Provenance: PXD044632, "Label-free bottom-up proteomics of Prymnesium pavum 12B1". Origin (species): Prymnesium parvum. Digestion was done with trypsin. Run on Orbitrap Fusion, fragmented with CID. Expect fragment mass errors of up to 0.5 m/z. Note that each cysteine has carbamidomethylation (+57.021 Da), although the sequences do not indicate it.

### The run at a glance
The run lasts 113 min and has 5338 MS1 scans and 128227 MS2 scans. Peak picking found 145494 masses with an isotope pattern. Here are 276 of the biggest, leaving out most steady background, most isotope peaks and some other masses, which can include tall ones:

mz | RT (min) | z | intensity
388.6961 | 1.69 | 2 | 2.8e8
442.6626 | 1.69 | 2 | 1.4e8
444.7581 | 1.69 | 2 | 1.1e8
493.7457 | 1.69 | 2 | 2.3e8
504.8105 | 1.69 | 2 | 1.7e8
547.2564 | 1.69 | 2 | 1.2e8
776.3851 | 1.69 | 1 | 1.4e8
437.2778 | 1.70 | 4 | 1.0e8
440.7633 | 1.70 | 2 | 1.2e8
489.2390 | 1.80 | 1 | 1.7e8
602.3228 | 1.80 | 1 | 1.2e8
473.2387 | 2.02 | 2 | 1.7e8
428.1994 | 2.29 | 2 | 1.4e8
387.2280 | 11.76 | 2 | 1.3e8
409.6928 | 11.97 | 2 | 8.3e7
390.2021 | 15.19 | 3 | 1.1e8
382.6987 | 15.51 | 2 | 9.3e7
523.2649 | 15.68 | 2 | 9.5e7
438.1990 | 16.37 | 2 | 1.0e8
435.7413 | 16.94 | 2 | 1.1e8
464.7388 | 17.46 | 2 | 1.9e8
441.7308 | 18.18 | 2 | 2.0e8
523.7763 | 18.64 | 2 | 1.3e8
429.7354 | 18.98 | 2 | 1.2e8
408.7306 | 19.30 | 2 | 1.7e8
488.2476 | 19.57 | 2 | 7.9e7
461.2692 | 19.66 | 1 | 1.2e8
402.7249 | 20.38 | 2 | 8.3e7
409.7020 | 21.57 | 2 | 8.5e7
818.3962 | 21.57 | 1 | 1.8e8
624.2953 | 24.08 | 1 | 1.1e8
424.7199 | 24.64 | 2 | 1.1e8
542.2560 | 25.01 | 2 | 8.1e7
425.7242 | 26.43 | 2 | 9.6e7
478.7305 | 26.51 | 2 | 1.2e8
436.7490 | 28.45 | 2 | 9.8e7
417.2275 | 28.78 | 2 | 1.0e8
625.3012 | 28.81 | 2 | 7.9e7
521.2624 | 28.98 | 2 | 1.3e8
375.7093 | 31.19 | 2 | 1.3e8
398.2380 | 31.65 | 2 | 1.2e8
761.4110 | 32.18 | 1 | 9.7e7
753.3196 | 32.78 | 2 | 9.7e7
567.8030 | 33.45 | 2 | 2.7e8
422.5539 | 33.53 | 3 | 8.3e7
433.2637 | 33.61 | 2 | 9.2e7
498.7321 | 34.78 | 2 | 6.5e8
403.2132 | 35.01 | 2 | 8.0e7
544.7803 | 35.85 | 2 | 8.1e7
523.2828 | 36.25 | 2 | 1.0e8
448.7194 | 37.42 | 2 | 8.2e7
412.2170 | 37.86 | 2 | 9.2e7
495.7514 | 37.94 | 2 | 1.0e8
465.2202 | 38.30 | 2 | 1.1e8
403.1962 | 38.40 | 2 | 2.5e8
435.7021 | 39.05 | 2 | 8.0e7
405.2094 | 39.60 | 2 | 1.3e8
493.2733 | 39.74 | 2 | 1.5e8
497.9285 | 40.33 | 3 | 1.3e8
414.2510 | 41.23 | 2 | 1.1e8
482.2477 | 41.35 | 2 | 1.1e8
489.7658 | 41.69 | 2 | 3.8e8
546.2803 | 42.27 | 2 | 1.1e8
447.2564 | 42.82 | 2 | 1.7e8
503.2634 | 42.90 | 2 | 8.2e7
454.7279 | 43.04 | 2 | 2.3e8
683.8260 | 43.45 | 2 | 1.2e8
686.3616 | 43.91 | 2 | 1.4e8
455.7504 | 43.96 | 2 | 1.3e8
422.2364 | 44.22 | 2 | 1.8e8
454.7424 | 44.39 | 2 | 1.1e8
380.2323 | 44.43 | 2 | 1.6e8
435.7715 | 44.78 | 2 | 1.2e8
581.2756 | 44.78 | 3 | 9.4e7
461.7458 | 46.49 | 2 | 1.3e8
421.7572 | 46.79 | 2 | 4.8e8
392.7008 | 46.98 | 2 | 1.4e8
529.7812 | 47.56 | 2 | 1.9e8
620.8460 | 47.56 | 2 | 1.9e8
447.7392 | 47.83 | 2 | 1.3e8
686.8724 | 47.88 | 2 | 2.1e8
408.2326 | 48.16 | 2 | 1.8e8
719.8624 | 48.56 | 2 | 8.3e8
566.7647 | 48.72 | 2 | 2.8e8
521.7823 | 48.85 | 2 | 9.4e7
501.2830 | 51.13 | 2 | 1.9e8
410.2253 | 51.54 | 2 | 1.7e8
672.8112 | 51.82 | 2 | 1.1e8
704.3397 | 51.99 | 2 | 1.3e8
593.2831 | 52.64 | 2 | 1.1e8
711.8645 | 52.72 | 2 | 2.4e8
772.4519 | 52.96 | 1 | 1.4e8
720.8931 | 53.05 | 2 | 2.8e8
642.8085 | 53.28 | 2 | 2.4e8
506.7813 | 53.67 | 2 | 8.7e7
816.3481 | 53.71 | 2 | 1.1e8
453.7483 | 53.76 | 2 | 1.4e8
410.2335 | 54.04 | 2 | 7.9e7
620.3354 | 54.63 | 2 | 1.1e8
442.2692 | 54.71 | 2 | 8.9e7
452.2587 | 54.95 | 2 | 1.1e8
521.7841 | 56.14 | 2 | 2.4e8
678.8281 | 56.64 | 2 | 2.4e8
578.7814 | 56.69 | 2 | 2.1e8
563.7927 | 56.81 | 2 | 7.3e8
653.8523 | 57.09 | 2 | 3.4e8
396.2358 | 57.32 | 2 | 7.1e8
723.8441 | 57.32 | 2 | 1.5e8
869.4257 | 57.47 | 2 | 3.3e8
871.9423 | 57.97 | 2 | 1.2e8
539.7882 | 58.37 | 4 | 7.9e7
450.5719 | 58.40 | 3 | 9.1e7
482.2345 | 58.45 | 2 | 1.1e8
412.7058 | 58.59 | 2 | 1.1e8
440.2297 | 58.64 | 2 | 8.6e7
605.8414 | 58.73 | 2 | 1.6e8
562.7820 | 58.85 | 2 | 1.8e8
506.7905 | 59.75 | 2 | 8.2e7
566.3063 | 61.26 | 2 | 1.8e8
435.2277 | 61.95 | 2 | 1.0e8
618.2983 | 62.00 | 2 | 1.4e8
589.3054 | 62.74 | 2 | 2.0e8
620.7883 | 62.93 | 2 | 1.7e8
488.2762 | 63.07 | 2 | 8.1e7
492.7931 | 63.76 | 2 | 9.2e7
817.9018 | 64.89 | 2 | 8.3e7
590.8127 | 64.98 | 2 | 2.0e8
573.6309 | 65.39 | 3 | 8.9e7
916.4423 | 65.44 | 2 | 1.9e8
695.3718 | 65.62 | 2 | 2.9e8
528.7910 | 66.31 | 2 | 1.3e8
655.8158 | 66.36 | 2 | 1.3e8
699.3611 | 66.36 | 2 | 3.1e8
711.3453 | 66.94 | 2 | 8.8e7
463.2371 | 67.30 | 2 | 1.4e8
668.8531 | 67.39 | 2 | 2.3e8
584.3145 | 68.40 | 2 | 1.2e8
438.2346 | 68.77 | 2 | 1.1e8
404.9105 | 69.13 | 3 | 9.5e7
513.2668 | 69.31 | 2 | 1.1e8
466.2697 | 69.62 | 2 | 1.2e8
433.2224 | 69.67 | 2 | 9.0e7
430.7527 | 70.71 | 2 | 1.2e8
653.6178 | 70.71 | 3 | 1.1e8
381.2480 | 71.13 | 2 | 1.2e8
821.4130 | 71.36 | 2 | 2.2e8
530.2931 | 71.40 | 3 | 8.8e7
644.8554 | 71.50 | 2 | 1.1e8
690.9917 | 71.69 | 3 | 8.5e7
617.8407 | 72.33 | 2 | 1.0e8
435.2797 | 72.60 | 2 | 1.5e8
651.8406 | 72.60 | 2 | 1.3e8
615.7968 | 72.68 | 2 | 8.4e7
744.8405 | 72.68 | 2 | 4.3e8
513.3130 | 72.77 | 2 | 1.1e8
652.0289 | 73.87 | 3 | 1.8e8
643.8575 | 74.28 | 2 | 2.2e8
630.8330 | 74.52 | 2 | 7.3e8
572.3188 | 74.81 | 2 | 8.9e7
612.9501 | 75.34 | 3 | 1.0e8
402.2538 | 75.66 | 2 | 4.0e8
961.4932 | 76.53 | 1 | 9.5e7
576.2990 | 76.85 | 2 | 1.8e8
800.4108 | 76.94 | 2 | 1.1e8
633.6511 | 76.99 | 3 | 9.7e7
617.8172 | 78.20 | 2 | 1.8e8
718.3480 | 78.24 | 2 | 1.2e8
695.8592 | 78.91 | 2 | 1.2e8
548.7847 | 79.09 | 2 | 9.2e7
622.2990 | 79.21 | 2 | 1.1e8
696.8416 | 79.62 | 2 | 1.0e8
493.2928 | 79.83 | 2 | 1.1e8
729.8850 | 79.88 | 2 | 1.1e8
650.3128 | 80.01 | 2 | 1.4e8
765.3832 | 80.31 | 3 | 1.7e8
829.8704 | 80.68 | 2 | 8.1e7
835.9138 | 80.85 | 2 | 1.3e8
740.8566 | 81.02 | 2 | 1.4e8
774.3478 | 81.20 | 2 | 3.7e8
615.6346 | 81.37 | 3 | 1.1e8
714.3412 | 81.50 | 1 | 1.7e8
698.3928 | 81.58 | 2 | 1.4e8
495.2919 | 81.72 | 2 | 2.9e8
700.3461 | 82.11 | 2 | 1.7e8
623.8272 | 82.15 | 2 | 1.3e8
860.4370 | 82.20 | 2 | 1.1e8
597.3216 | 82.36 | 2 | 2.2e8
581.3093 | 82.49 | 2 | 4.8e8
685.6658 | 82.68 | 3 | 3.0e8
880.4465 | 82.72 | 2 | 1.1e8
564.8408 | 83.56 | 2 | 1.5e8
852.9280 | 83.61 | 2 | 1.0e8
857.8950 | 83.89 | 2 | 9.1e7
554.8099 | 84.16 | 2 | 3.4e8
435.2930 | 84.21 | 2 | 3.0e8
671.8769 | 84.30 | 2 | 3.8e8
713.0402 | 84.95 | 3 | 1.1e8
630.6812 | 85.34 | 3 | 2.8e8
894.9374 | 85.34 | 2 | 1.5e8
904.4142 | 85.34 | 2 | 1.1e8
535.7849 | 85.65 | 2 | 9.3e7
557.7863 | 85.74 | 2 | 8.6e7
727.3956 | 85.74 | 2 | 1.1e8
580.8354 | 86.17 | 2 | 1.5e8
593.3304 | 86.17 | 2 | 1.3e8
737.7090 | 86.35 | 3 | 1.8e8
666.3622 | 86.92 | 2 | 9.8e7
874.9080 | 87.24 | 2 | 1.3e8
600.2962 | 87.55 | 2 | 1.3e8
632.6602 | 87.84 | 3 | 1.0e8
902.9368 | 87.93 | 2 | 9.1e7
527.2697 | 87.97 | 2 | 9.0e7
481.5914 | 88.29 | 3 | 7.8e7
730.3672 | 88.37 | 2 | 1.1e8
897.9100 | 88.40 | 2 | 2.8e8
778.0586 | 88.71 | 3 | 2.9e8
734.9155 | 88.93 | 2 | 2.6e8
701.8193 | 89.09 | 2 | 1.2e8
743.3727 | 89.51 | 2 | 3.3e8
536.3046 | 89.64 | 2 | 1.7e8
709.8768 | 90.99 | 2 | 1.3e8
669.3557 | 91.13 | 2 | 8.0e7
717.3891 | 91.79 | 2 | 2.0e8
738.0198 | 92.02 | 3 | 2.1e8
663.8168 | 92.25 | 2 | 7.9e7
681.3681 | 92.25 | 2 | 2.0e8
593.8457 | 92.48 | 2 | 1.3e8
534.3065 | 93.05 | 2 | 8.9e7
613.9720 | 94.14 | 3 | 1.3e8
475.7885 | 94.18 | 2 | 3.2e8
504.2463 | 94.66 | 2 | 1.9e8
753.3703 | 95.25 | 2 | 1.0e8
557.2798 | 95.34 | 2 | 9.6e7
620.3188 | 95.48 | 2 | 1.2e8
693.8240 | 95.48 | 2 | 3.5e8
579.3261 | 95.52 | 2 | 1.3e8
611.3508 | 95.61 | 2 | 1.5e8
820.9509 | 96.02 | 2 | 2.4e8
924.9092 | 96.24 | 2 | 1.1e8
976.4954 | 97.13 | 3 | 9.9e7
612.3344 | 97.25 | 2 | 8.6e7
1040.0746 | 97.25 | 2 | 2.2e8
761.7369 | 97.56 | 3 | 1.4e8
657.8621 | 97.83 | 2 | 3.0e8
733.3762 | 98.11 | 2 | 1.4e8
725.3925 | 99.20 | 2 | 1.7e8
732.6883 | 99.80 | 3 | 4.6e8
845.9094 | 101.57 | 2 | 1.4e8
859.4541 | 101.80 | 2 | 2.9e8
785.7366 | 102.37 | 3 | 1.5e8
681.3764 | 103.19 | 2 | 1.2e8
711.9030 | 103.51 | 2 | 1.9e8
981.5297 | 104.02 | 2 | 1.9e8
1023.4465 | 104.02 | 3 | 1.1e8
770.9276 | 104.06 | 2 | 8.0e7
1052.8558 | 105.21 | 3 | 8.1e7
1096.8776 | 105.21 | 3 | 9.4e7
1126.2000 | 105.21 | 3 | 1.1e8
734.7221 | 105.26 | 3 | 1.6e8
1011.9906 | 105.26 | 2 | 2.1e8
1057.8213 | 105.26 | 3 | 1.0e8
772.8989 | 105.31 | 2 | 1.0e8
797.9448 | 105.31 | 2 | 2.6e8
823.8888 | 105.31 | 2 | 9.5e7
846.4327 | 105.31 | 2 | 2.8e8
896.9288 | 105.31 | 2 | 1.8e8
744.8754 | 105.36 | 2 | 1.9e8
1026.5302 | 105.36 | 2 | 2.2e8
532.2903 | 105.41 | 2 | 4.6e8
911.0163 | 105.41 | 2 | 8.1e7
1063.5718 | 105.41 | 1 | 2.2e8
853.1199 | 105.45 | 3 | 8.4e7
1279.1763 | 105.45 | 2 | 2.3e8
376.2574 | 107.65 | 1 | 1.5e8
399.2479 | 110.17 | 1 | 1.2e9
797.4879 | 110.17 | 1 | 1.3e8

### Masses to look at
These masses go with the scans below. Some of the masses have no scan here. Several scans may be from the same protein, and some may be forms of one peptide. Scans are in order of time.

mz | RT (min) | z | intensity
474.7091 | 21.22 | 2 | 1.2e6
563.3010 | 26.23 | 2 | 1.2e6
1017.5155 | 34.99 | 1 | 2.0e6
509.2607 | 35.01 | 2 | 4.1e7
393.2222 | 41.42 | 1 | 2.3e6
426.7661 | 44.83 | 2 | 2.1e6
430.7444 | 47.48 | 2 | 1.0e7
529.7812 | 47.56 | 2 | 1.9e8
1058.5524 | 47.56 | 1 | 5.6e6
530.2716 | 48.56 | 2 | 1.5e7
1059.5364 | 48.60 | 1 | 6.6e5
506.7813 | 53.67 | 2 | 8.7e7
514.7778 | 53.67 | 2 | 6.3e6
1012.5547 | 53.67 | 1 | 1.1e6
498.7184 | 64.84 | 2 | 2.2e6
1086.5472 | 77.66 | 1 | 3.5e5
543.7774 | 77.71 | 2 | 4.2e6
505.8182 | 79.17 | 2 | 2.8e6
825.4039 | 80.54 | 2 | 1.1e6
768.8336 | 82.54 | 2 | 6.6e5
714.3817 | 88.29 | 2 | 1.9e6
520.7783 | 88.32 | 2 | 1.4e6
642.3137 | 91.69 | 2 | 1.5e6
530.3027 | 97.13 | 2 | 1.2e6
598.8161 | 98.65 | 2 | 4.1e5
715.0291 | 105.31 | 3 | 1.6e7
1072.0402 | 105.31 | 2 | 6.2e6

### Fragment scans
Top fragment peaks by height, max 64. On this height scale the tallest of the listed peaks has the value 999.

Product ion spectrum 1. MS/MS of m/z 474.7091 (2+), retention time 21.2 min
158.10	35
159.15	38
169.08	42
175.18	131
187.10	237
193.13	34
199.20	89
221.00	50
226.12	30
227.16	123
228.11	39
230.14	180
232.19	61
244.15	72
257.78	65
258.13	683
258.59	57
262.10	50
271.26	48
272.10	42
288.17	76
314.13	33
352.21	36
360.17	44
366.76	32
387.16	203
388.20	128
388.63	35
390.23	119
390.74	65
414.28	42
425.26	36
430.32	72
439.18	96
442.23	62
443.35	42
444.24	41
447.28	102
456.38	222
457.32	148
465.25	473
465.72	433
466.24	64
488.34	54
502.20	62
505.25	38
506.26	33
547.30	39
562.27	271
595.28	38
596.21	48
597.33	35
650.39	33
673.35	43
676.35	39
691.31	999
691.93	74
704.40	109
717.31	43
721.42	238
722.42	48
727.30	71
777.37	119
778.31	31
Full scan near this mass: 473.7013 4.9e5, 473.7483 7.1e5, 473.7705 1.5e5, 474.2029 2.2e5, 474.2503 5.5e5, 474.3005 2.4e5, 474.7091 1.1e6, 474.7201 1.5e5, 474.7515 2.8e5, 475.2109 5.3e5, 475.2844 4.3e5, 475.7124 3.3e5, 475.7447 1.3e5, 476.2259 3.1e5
Peak labels:
691.31  y6
258.13  b2
465.25  precursor-H2O^2+
562.27  y5
387.16  b3
230.14  a2
175.18  y1
447.28  y4
439.18  y7^2+
502.20  b4
232.19  y2
360.17  y3
717.31  b6
673.35  y6-H2O
159.15  immonium W
158.10  y1-NH3
ID: AWEDSQGR [very high]

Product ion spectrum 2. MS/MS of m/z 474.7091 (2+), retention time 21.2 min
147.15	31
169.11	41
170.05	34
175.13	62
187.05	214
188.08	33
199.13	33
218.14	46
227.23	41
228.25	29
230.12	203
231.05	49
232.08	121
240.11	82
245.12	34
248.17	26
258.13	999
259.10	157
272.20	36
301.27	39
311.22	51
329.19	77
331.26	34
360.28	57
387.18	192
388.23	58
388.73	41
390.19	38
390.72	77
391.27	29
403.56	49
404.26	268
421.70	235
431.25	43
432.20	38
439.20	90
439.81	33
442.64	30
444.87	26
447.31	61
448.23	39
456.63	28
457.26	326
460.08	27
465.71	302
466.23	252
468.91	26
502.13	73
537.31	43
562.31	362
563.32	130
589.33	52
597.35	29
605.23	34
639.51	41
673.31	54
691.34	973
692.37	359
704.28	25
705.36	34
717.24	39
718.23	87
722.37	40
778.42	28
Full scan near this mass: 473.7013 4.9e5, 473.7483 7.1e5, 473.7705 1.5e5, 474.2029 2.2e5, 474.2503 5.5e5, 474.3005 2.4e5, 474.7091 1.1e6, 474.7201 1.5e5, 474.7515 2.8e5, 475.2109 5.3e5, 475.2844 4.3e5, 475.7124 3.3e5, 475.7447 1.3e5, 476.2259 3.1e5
Same precursor as scan 1 and at about the same time. Recurring here: scan 1's b6, y1, y2, y3, y4, y5, y6 and y7^2+.
Peak labels:
258.13  b2
691.34  y6
562.31  y5
692.37  y6 isotope
465.71  precursor-H2O^2+
230.12  a2
387.18  b3
563.32  y5 isotope
232.08  y2
439.20  y7^2+
240.11  b2-H2O
502.13  b4
175.13  y1
447.31  y4
388.23  b3 isotope
360.28  y3
673.31  y6-H2O
589.33  b5
717.24  b6
ID: AWEDSQGR [very high]

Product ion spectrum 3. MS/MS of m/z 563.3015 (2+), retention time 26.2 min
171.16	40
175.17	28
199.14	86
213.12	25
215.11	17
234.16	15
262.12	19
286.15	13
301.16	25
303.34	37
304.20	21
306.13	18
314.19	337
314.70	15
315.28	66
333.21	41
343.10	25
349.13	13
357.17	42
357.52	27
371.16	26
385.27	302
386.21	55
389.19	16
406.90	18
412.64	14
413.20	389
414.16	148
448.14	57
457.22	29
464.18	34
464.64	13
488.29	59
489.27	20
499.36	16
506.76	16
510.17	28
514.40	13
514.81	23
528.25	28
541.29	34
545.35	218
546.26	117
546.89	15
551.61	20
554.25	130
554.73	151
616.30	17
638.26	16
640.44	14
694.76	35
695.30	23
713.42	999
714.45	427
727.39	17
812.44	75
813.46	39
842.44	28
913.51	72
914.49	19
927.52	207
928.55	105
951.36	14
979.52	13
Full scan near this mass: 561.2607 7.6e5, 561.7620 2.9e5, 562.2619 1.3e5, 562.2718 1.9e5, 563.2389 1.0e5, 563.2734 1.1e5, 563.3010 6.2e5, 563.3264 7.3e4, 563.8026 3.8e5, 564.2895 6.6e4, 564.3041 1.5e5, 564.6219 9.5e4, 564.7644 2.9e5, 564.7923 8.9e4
Peak labels:
713.42  y6
714.45  y6 isotope
413.20  b4
314.19  b3
385.27  a4
927.52  y8
414.16  b4 isotope
554.25  precursor-H2O^2+
928.55  y8 isotope
199.14  b2
812.44  y7
488.29  y4
357.17  y6^2+
171.16  a2
813.46  y7 isotope
303.34  y2
464.18  y8^2+
175.17  y1
510.17  b5
695.30  b7
489.27  y4 isotope
ID: VVDVPQGQQR [very high]

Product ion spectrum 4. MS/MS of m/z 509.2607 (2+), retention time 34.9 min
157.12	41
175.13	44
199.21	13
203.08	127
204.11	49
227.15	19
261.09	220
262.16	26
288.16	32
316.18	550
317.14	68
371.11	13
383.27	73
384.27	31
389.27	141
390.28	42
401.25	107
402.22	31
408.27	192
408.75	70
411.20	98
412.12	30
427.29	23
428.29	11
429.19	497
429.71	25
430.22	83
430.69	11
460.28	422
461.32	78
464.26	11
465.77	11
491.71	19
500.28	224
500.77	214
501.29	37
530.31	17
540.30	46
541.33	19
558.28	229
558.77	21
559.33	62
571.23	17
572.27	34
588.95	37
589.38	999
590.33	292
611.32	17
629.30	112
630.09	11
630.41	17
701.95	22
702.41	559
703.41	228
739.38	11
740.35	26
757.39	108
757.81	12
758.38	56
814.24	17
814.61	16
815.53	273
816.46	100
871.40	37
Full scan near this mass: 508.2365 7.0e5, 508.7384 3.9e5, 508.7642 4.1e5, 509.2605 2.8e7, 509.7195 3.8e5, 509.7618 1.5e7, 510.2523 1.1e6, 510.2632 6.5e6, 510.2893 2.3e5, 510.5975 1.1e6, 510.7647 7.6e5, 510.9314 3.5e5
Peak labels:
589.38  y6
702.41  y7
316.18  b3
429.19  b4
460.28  y5
590.33  y6 isotope
815.53  y8
558.28  b5
703.41  y7 isotope
500.28  precursor-H2O^2+
261.09  y3
408.27  y8^2+
389.27  y4
203.08  b2
629.30  b6
757.39  b7
401.25  a4
816.46  y8 isotope
411.20  b4-H2O
461.32  y5 isotope
204.11  y2
540.30  b5-H2O
175.13  a2
390.28  y4 isotope
871.40  b9
572.27  y6-NH3
288.16  a3
412.12  b4-H2O isotope
740.35  b7-NH3
541.33  b5-H2O isotope
ID: SDLLEAQGGK [very high]

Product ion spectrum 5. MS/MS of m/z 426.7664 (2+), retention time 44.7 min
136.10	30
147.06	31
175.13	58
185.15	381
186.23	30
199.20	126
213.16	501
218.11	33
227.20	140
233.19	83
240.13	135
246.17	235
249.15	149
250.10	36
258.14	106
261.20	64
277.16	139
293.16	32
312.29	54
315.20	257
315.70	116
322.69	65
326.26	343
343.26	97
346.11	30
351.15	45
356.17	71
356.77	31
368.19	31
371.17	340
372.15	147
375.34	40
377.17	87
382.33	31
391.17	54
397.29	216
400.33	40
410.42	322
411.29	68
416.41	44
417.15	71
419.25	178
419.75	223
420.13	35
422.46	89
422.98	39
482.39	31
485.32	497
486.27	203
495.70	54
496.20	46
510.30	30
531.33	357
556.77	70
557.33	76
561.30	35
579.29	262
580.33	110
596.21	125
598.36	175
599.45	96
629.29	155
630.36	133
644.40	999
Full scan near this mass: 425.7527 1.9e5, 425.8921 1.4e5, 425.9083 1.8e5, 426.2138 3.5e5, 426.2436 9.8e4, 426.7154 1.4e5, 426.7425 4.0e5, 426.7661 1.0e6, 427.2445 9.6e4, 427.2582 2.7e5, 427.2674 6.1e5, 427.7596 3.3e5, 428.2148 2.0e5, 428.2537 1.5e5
Peak labels:
326.26  b3
246.17  y2
397.29  b4
227.20  b2
199.20  a2
343.26  y3
175.13  y1
ID: (+42.01)-ALVALPAR [low]

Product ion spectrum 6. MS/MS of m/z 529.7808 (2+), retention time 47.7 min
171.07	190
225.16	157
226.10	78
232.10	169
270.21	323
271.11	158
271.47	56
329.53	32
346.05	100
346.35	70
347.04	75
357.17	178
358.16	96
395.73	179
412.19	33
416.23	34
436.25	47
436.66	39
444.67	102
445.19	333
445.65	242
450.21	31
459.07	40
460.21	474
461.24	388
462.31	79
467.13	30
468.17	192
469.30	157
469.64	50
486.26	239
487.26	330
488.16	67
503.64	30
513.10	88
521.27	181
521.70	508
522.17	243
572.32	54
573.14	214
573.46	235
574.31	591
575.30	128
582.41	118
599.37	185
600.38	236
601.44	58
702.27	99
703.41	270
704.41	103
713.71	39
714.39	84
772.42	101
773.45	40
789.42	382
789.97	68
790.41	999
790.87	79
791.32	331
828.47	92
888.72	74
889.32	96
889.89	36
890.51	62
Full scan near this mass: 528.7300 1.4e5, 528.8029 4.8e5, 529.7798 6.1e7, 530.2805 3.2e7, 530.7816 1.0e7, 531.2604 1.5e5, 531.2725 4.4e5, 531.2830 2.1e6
Peak labels:
521.70  precursor-NH3^2+
460.21  y4
789.42  y7
445.19  y8^2+
270.21  b3
486.26  b5
468.17  b5-H2O
171.07  b2
599.37  b6
357.17  b4
232.10  y2
346.05  y3
702.27  y6
ID: GLVSEINNGR [very high]

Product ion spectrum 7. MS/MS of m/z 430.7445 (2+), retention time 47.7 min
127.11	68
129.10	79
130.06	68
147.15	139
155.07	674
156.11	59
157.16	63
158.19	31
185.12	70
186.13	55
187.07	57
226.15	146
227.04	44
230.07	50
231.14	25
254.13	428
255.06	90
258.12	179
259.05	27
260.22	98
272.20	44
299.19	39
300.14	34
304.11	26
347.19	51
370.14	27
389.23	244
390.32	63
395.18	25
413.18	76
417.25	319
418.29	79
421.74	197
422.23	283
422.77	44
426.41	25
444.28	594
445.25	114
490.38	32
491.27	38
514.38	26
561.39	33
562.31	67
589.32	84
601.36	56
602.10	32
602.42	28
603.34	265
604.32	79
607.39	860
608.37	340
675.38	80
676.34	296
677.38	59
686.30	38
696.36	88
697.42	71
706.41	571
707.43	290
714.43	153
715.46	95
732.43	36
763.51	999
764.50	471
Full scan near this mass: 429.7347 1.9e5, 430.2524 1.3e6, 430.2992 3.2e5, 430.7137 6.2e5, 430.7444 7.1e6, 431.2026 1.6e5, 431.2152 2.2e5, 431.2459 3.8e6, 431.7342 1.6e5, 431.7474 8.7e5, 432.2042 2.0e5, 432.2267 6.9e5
Peak labels:
763.51  y7
607.39  y5
155.07  b2
444.28  y4
706.41  y6
764.50  y7 isotope
254.13  b3
608.37  y5 isotope
417.25  b4
707.43  y6 isotope
389.23  a4
421.74  precursor-H2O^2+
714.43  b7
226.15  a3
147.15  y1
445.25  y4 isotope
260.22  y2
696.36  b7-H2O
589.32  y5-H2O
418.29  b4 isotope
129.10  y1-H2O
127.11  a2
601.36  b6
347.19  y3
514.38  b5
ID: PGVYPSLK [very high]

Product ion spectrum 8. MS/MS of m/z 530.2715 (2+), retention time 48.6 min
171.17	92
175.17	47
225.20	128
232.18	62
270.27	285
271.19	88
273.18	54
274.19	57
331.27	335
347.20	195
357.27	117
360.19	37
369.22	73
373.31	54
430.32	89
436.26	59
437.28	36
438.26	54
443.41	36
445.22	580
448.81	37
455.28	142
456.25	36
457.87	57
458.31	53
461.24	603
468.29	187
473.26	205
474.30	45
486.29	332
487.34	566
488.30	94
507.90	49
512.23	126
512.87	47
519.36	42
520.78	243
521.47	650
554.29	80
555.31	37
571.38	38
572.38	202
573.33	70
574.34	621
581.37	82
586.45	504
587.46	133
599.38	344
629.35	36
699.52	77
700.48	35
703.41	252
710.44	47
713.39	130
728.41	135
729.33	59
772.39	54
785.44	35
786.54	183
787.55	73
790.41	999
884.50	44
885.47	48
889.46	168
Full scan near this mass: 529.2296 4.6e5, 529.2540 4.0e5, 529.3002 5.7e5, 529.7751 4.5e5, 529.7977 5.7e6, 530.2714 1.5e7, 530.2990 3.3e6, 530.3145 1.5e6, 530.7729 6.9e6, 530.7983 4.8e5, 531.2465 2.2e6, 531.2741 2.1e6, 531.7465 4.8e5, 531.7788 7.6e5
Compared with scan 6, the neutral mass is about 0.98 Da heavier. The peaks in common include that scan's b2, b3, b4, b5, b6, y2 and y8^2+.
Peak labels:
790.41  y7
521.47  precursor-H2O^2+
574.34  y5
461.24  y4
445.22  y8^2+
599.38  b6
486.29  b5
270.27  b3
703.41  y6
347.20  y3
468.29  b5-H2O
889.46  y8
713.39  b7
357.27  b4
171.17  b2
581.37  b6-H2O
232.18  y2
772.39  y7-H2O
458.31  a5
885.47  b9
175.17  y1
571.38  a6
ID: GLVSEINN(+0.98)GR [very high]

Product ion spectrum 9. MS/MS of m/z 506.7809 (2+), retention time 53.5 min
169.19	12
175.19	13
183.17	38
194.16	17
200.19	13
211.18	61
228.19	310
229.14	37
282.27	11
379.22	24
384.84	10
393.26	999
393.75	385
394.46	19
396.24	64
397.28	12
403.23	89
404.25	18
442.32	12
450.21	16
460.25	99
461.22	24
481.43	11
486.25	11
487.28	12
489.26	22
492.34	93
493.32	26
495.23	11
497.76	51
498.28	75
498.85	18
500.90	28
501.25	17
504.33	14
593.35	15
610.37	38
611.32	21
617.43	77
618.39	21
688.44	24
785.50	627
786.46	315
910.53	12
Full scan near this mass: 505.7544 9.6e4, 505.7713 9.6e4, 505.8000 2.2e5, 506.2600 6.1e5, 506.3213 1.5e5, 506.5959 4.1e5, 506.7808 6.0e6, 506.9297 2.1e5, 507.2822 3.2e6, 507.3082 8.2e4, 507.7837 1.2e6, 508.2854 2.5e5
Peak labels:
393.26  y7^2+
785.50  y7
786.46  y7 isotope
228.19  b2
492.34  b5-NH3
403.23  y3
617.43  y5
396.24  b4
211.18  b2-NH3
497.76  precursor-H2O^2+
610.37  b6
493.32  b5-NH3 isotope
379.22  b4-NH3
688.44  y6
618.39  y5 isotope
404.25  y3 isotope
175.19  y1
397.28  b4 isotope
ID: LNPALTPMR [very high]

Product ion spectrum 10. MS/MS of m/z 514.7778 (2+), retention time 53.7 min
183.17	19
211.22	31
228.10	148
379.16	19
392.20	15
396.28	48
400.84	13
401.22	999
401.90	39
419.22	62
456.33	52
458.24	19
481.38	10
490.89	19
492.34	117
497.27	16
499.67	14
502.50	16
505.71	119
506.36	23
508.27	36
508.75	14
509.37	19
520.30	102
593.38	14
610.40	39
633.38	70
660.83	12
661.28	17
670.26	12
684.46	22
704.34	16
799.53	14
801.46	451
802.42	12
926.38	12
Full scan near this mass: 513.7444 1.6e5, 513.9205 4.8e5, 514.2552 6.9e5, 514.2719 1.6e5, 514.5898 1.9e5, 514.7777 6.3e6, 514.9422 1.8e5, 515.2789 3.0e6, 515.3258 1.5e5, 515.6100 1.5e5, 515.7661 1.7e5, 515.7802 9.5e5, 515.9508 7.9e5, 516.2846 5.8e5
Against scan 9, this peptide measures about 15.99 Da heavier. Recurring here: scan 9's b2, b4 and b6. Moved by the same mass: that scan's y3 to 419.22, y5 to 633.38, y7 to 801.46.
Peak labels:
401.22  y3-H2O or y7^2+
801.46  y7
228.10  b2
505.71  precursor-H2O^2+
492.34  b5-NH3
520.30  y4
633.38  y5
419.22  y3
396.28  b4
610.40  b6
211.22  b2-NH3
802.42  y7 isotope
ID: LNPALTPM(+15.99)R [very high]

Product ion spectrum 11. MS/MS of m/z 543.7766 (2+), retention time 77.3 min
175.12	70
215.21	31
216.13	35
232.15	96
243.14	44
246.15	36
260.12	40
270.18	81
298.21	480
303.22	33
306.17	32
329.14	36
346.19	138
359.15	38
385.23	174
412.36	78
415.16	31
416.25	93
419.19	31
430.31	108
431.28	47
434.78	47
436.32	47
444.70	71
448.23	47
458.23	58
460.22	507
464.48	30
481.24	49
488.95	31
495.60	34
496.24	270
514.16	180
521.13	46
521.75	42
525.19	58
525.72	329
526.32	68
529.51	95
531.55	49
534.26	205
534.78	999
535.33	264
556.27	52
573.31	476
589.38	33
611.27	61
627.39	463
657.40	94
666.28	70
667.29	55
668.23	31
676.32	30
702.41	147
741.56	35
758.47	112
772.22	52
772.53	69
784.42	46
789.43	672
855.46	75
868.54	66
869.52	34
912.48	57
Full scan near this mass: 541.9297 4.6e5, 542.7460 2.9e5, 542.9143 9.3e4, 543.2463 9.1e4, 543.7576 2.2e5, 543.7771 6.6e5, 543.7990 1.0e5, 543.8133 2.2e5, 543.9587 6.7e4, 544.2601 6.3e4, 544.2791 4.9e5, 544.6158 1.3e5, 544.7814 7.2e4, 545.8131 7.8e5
Compared with scan 6, the neutral mass is about 27.99 Da heavier. Shared peaks include that scan's y2, y3, y4, y6 and y7. Shifted by that mass: that scan's b3 to 298.21, b4 to 385.23, b5 to 514.16, b6 to 627.39.
Peak labels:
534.78  precursor-H2O^2+
789.43  y7
460.22  y4
298.21  b3
573.31  y5
627.39  b6
496.24  b5-H2O
514.16  b5
385.23  b4
702.41  y6
346.19  y3
232.15  y2
270.18  a3
855.46  b8
175.12  y1
912.48  b9
556.27  y5-NH3
329.14  y3-NH3
215.21  y2-NH3
ID: (+27.99)-GLVSEINNGR [high]

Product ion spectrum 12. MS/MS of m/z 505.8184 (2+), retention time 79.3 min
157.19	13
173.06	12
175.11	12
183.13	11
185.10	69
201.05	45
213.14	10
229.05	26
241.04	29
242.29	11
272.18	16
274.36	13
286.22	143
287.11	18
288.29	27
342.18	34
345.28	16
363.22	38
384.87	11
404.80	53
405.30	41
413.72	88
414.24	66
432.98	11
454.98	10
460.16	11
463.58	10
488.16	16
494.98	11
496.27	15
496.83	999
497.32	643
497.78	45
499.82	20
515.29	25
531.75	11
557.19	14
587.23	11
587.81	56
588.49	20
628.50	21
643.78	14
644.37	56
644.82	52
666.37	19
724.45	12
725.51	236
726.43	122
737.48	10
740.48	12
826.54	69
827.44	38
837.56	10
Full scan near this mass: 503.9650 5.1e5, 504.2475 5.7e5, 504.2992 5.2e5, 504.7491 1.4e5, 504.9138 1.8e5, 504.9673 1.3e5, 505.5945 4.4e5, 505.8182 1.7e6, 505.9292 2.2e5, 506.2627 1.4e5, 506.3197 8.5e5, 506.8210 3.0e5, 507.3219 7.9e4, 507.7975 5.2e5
Peak labels:
496.83  precursor-H2O^2+
725.51  y7
286.22  b3
726.43  y7 isotope
413.72  y8^2+
185.10  b2
826.54  y8
404.80  y8-H2O^2+
363.22  y7^2+
827.44  y8 isotope
515.29  y5
628.50  y6
ID: LATPLGLAVR [very high]

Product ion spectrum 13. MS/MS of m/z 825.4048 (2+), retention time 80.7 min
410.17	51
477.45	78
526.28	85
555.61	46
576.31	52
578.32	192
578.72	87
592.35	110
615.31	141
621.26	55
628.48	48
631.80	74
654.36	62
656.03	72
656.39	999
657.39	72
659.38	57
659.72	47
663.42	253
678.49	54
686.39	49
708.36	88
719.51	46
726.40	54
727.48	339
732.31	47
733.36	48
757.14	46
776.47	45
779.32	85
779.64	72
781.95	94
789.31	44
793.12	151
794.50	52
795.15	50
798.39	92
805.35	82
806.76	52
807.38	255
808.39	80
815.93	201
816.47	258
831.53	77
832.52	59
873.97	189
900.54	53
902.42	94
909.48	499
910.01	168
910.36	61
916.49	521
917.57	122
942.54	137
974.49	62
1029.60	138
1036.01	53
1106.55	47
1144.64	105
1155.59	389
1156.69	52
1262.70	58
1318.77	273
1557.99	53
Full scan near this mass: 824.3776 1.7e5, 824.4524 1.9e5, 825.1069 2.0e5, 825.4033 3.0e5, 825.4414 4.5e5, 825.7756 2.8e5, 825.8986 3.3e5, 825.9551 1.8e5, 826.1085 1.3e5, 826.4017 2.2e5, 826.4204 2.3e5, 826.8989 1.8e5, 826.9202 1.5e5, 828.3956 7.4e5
Peak labels:
816.47  precursor-H2O^2+
1029.60  y11
942.54  y10
1144.64  y12
708.36  b7
805.35  b8
659.38  y7
621.26  b6
733.36  y15^2+
ID: LASSFDSPADGSGGLLR [high]

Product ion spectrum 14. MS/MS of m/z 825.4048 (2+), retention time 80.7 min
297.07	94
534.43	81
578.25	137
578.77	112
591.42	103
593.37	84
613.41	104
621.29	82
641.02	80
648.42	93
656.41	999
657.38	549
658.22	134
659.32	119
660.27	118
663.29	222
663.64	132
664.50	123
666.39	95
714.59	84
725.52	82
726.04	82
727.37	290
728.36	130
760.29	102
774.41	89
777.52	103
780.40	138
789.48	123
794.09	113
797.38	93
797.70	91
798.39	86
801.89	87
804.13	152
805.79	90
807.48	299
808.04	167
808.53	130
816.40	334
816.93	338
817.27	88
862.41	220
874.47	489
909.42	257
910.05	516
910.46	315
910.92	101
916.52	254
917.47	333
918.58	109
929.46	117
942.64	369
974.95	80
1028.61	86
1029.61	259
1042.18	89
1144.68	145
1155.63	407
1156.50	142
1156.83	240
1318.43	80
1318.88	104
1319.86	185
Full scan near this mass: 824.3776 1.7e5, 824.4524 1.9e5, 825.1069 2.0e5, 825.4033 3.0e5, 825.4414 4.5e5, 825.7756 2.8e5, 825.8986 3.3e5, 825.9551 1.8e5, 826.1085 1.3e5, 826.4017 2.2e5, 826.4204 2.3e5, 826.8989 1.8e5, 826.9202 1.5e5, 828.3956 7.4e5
The same precursor as scan 13 and at about the same time. The peaks in common include that scan's b6, y10, y11 and y12.
Peak labels:
942.64  y10
816.40  precursor-H2O^2+
1029.61  y11
1144.68  y12
774.41  y8
593.37  a6
621.29  b6
ID: LASSFDSPADGSGGLLR [high]

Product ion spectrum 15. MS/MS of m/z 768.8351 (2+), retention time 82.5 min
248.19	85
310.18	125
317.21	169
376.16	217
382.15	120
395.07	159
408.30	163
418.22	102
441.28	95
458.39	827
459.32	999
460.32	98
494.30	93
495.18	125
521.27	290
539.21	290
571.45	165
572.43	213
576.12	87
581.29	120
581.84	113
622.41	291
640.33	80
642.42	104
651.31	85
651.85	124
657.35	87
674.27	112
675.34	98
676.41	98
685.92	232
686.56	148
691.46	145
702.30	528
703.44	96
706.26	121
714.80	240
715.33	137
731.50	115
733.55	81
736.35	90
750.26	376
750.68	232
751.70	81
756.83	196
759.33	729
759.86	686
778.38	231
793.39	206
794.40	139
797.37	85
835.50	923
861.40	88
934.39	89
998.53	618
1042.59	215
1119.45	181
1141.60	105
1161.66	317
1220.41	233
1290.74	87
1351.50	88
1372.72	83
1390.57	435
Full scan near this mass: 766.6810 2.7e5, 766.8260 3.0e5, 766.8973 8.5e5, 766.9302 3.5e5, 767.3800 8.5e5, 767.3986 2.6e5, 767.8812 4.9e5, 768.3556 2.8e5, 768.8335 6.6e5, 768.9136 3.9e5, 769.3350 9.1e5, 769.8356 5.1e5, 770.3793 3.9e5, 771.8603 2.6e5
Peak labels:
835.50  y8
759.33  b6
759.86  precursor-H2O^2+
998.53  y9
702.30  b5
1390.57  b12
1161.66  y10
521.27  b4-H2O
539.21  b4
1220.41  b10
778.38  y7
376.16  b3
1119.45  b9
317.21  y3
691.46  y6
581.29  y10^2+
674.27  a5
418.22  y4 or y8^2+
703.44  b5 isotope
1290.74  y11
ID: DMEYYGSCLTAVK [very high]

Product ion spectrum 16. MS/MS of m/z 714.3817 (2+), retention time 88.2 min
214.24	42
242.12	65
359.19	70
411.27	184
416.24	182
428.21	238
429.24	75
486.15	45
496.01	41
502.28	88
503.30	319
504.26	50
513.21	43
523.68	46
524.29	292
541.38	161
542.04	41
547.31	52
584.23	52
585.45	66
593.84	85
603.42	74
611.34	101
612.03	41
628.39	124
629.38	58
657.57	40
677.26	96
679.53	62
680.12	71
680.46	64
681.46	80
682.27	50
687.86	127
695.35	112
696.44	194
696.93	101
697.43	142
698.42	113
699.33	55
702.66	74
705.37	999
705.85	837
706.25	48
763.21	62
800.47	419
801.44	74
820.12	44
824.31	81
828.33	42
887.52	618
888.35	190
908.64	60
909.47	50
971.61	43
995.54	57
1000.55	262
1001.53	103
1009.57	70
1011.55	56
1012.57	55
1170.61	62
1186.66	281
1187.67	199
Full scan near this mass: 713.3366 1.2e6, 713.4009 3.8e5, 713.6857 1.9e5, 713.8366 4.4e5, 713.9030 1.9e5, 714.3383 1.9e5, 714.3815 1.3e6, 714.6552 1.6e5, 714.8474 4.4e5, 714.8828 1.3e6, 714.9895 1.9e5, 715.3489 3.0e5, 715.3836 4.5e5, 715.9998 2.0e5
Peak labels:
705.37  precursor-H2O^2+
887.52  y9
800.47  y8
503.30  y5
524.29  b4-NH3
1186.66  y11
1000.55  y10
428.21  b3
1187.67  y11 isotope
696.44  y7-NH3
888.35  y9 isotope
411.27  b3-NH3
416.24  y4
541.38  b4
628.39  b5
695.35  y7-H2O
1001.53  y10 isotope
611.34  b5-NH3
593.84  y11^2+
429.24  b3 isotope
801.44  y8 isotope
359.19  y3
242.12  b2
908.64  b8-NH3
629.38  b5 isotope
995.54  b9-NH3
1012.57  b9
504.26  y5 isotope
214.24  a2
ID: QLWLSSPISGPSR [very high]

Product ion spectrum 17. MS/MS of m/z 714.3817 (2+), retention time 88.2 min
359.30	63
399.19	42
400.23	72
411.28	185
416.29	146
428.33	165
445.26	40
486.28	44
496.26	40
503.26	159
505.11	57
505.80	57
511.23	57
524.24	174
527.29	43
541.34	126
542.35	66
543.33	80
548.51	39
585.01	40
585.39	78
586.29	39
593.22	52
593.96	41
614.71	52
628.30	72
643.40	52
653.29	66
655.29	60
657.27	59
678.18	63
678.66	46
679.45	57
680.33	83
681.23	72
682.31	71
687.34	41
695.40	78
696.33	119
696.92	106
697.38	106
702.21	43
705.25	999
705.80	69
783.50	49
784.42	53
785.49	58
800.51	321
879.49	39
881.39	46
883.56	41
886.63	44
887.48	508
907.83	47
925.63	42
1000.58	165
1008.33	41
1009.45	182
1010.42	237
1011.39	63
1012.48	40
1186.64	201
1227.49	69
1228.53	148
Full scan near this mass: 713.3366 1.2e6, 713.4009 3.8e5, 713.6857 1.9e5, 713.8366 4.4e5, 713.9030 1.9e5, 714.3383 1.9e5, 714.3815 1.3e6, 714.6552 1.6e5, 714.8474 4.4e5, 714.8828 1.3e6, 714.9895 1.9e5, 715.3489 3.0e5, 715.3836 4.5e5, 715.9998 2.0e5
Same precursor as scan 16 and at about the same time. Shared peaks include scan 16's b5, y3, y4, y5, y8, y9, y10 and y11.
Peak labels:
705.25  precursor-H2O^2+
887.48  y9
800.51  y8
1186.64  y11
411.28  b3-NH3
524.24  b4-NH3
428.33  b3
1000.58  y10
503.26  y5
416.29  y4
541.34  b4
696.33  y7-NH3
695.40  y7-H2O
628.30  b5
400.23  a3
359.30  y3
784.42  a7
783.50  y8-NH3
486.28  y5-NH3
925.63  b8
399.19  y4-NH3
ID: QLWLSSPISGPSR [very high]

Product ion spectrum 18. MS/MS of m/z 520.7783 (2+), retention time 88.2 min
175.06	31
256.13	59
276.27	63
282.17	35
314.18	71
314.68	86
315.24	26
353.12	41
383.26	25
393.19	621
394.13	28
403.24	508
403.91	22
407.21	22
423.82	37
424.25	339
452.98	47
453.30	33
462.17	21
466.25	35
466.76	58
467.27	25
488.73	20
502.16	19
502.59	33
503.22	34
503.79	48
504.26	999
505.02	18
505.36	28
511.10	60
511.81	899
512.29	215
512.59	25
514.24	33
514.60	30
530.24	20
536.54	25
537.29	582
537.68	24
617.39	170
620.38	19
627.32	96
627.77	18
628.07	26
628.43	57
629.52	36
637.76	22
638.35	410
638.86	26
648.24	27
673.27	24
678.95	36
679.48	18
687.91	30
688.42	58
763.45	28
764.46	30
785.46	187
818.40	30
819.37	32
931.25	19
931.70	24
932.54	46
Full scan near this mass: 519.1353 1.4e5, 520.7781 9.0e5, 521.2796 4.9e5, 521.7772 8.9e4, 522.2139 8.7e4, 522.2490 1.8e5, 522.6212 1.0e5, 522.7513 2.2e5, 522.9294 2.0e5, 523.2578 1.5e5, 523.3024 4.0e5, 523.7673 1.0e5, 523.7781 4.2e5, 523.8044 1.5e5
Relative to scan 9, the neutral mass is about 27.99 Da heavier. The peaks in common include that scan's y1, y3, y5, y6, y7 and y7^2+. Moved by the same mass: that scan's b2 to 256.13, b4 to 424.25, b6 to 638.35.
Peak labels:
504.26  y4
511.81  precursor-H2O^2+
393.19  y7^2+
537.29  b5
403.24  y3
638.35  b6
424.25  b4
785.46  y7
617.39  y5
256.13  b2
688.42  y6
353.12  b3
175.06  y1
407.21  b4-NH3
620.38  b6-H2O
ID: (+27.99)-LNPALTPMR [high]

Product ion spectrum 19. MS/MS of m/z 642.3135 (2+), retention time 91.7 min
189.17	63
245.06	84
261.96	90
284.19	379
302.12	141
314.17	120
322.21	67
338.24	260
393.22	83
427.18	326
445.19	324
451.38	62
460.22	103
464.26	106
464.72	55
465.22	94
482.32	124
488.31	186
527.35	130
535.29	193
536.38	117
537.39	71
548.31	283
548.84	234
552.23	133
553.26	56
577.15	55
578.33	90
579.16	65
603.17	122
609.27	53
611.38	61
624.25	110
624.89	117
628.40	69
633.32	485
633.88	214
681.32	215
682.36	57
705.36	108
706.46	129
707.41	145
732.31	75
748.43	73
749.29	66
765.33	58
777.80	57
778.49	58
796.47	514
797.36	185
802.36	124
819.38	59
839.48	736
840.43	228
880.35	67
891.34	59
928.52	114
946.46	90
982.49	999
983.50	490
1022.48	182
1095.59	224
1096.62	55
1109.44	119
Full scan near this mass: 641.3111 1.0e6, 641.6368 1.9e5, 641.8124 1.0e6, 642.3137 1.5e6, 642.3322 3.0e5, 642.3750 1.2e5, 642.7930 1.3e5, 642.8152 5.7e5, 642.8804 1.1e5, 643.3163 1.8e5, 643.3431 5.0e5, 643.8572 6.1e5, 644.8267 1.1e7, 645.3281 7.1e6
Peak labels:
982.49  y7
796.47  y6
983.50  y7 isotope
633.32  precursor-H2O^2+
284.19  b3-H2O
548.31  y8^2+
338.24  y2
1095.59  y8
681.32  y5
535.29  y4-NH3
488.31  b4
797.36  y6 isotope
302.12  b3
552.23  y4
603.17  b5
1109.44  b9
928.52  b8-H2O
460.22  a4
946.46  b8
732.31  b6
189.17  b2
451.38  y3
778.49  y6-H2O
682.36  y5 isotope
553.26  y4 isotope
1096.62  y8 isotope
ID: TSIWDETLYR [very high]

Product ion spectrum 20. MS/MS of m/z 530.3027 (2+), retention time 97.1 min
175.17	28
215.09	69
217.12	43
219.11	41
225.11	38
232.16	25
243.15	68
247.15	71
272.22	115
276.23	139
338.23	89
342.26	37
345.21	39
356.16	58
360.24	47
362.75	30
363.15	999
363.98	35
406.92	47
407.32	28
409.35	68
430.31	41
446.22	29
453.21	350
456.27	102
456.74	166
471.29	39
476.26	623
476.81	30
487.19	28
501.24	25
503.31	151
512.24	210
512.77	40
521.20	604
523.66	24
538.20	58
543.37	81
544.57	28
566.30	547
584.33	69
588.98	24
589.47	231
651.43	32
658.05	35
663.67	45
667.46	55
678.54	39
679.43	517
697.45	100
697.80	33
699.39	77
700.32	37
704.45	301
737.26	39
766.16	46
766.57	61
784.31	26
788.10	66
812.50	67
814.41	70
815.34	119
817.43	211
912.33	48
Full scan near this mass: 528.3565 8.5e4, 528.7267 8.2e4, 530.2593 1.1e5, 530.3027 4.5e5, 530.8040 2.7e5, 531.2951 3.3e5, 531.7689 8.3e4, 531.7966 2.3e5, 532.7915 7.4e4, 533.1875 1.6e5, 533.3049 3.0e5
Peak labels:
363.15  y3
476.26  y4
521.20  precursor-H2O^2+
566.30  b5-H2O
679.43  b6-H2O
453.21  b4-H2O
704.45  y6
589.47  y5
817.43  y7
456.74  y8-H2O^2+
276.23  y2
697.45  b6
338.23  b3-H2O
215.09  a2
584.33  b5
243.15  b2
356.16  b3
471.29  b4
345.21  y3-H2O
225.11  b2-H2O
363.98  y3 isotope
175.17  y1
ID: ELLDLLSTR [very high]

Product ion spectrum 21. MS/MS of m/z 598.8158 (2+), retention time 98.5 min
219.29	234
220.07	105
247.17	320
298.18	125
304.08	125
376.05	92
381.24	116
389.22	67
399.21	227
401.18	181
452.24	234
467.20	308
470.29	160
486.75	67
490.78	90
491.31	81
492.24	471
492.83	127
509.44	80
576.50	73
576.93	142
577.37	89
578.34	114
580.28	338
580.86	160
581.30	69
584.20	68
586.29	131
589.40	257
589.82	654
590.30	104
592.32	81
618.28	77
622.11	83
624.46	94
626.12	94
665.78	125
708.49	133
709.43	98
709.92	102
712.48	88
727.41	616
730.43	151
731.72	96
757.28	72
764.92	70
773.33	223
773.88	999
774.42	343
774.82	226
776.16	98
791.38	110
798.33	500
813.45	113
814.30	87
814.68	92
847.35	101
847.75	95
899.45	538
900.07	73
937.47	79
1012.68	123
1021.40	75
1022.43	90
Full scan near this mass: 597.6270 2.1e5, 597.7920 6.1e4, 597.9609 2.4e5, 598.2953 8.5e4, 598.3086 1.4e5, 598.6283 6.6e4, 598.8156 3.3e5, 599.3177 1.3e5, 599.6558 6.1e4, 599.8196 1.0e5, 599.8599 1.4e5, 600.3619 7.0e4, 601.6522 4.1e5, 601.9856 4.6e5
Peak labels:
589.82  precursor-H2O^2+
727.41  y5
899.45  y7
798.33  y6
580.28  y4
467.20  y3
452.24  b5-H2O
399.21  b4
470.29  b5
730.43  b7
298.18  b3
304.08  y2
1012.68  y8
381.24  b4-H2O
1022.43  b9
712.48  b7-H2O
ID: SPLTAFLYER [very high]

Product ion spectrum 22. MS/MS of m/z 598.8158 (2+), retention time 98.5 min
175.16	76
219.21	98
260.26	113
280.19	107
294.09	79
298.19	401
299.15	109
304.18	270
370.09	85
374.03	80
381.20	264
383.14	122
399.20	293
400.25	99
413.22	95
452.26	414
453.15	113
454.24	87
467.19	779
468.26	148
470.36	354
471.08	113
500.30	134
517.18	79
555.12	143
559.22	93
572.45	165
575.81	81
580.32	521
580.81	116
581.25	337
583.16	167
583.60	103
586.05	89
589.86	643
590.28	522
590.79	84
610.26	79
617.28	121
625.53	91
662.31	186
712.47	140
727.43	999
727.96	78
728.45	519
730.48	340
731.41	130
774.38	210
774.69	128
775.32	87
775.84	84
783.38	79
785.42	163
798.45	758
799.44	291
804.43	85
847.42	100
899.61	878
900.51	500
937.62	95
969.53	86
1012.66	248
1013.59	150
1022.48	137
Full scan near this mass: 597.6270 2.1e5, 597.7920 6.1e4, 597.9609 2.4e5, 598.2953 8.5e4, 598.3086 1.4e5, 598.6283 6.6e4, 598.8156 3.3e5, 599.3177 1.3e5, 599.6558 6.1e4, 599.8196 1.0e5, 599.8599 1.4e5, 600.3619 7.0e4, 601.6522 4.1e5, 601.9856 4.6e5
The same precursor as scan 21 and at about the same time. Shared peaks include scan 21's b9, y2, y3, y4, y5, y6, y7 and y8.
Peak labels:
727.43  y5
899.61  y7
467.19  y3
798.45  y6
589.86  precursor-H2O^2+
580.32  y4
900.51  y7 isotope
452.26  b5-H2O
298.19  b3
470.36  b5
730.48  b7
399.20  b4
799.44  y6 isotope
304.18  y2
381.20  b4-H2O
1012.66  y8
1013.59  y8 isotope
468.26  y3 isotope
712.47  b7-H2O
1022.48  b9
731.41  b7 isotope
617.28  b6
453.15  b5-H2O isotope
280.19  b3-H2O
400.25  b4 isotope
175.16  y1
ID: SPLTAFLYER [very high]

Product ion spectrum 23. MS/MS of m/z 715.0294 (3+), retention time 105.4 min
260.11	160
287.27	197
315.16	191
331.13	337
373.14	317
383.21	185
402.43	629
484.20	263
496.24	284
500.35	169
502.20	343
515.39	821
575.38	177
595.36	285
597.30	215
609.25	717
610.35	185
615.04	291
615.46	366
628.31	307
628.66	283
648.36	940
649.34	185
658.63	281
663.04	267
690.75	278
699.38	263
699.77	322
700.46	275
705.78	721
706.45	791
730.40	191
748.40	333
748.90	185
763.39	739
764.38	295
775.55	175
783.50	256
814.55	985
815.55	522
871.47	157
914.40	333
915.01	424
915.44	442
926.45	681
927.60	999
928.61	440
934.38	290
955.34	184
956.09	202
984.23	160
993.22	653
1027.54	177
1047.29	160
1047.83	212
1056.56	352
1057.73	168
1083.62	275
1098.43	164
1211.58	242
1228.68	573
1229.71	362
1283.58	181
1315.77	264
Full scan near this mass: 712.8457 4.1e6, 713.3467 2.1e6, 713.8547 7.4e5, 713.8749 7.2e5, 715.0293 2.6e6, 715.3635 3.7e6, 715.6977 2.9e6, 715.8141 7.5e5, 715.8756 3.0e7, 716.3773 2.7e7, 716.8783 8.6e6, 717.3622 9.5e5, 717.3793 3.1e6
Peak labels:
648.36  y6
763.39  y7
609.25  b12^2+
926.45  y8
993.22  y18^2+
915.44  y16^2+
748.40  b14^2+
699.77  y12^2+
373.14  b8^2+
628.31  b7-H2O
764.38  y7 isotope
690.75  b13^2+ or y12-H2O^2+
315.16  b4
649.34  y6 isotope
955.34  b18^2+ or y17-H2O^2+
984.23  y18-H2O^2+
ID: SAGVPHPVPFDLYDPFGLSK [high]

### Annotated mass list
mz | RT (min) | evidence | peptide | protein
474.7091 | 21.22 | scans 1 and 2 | AWEDSQGR | ferroxidase (A0AB34INZ2)
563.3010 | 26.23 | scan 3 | VVDVPQGQQR | Protein kinase domain-containing protein (A0AB34IAC3)
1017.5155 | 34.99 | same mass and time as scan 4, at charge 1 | SDLLEAQGGK | Uncharacterized protein (A0AB34ISZ6)
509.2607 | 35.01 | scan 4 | SDLLEAQGGK | Uncharacterized protein (A0AB34ISZ6)
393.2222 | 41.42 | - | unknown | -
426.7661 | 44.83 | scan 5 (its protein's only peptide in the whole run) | (+42.01)-ALVALPAR (uncertain) | Protein-tyrosine sulfotransferase (A0AB34K510), if the peptide is right (rests on one peptide)
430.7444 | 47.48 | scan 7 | PGVYPSLK | Uncharacterized protein (A0AB34ISZ6)
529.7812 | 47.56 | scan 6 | GLVSEINNGR | Uncharacterized protein (A0AB34ISZ6)
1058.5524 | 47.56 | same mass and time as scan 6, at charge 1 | GLVSEINNGR | Uncharacterized protein (A0AB34ISZ6)
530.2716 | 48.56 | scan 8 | GLVSEINN(+0.98)GR | Uncharacterized protein (A0AB34ISZ6)
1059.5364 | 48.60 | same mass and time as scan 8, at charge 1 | GLVSEINN(+0.98)GR | Uncharacterized protein (A0AB34ISZ6)
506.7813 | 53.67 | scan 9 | LNPALTPMR | Uncharacterized protein (A0AB34ISZ6)
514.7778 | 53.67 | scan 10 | LNPALTPM(+15.99)R | Uncharacterized protein (A0AB34ISZ6)
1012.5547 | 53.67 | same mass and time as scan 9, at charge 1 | LNPALTPMR | Uncharacterized protein (A0AB34ISZ6)
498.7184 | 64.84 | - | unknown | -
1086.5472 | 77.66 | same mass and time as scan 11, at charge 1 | (+27.99)-GLVSEINNGR | Uncharacterized protein (A0AB34ISZ6)
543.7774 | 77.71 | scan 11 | (+27.99)-GLVSEINNGR | Uncharacterized protein (A0AB34ISZ6)
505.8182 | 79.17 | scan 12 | LATPLGLAVR | Ras-related GTP-binding protein (A0AB34IQE8)
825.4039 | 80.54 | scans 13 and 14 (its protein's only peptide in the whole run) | LASSFDSPADGSGGLLR | Uncharacterized protein (A0AB34JKW1) (rests on one peptide)
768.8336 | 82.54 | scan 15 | DMEYYGSCLTAVK | Ras-related GTP-binding protein (A0AB34IQE8)
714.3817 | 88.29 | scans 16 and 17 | QLWLSSPISGPSR | ferroxidase (A0AB34INZ2)
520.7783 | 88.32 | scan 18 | (+27.99)-LNPALTPMR | Uncharacterized protein (A0AB34ISZ6)
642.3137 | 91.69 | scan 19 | TSIWDETLYR | Ras-related GTP-binding protein (A0AB34IQE8)
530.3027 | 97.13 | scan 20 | ELLDLLSTR | Methyltransferase type 11 domain-containing protein (A0AB34J1S3)
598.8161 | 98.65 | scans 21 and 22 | SPLTAFLYER | Methyltransferase type 11 domain-containing protein (A0AB34J1S3)
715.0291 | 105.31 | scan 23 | SAGVPHPVPFDLYDPFGLSK | Uncharacterized protein (A0AB34ISZ6)
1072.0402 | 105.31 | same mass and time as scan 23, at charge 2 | SAGVPHPVPFDLYDPFGLSK | Uncharacterized protein (A0AB34ISZ6)

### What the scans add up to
- Scans 1, 2, 16 and 17: 2 peptides of ferroxidase (AB1Y20_013345, A0AB34INZ2). These scans cover residues 107-119 and 166-173 of its 181 residues.
- Scans 4, 6, 7, 8, 9, 10, 11, 18 and 23: 5 peptides of Uncharacterized protein (AB1Y20_008393, A0AB34ISZ6). These scans cover residues 44-52, 151-160, 168-195 and 205-214 of its 271 residues.
- Scans 12, 15 and 19: 3 peptides of Ras-related GTP-binding protein (AB1Y20_012137, A0AB34IQE8). These scans cover residues 97-109, 146-155 and 159-168 of its 333 residues.
- Scans 20, 21 and 22: 2 peptides of Methyltransferase type 11 domain-containing protein (AB1Y20_006823, A0AB34J1S3). These scans cover residues 94-102 and 110-119 of its 338 residues.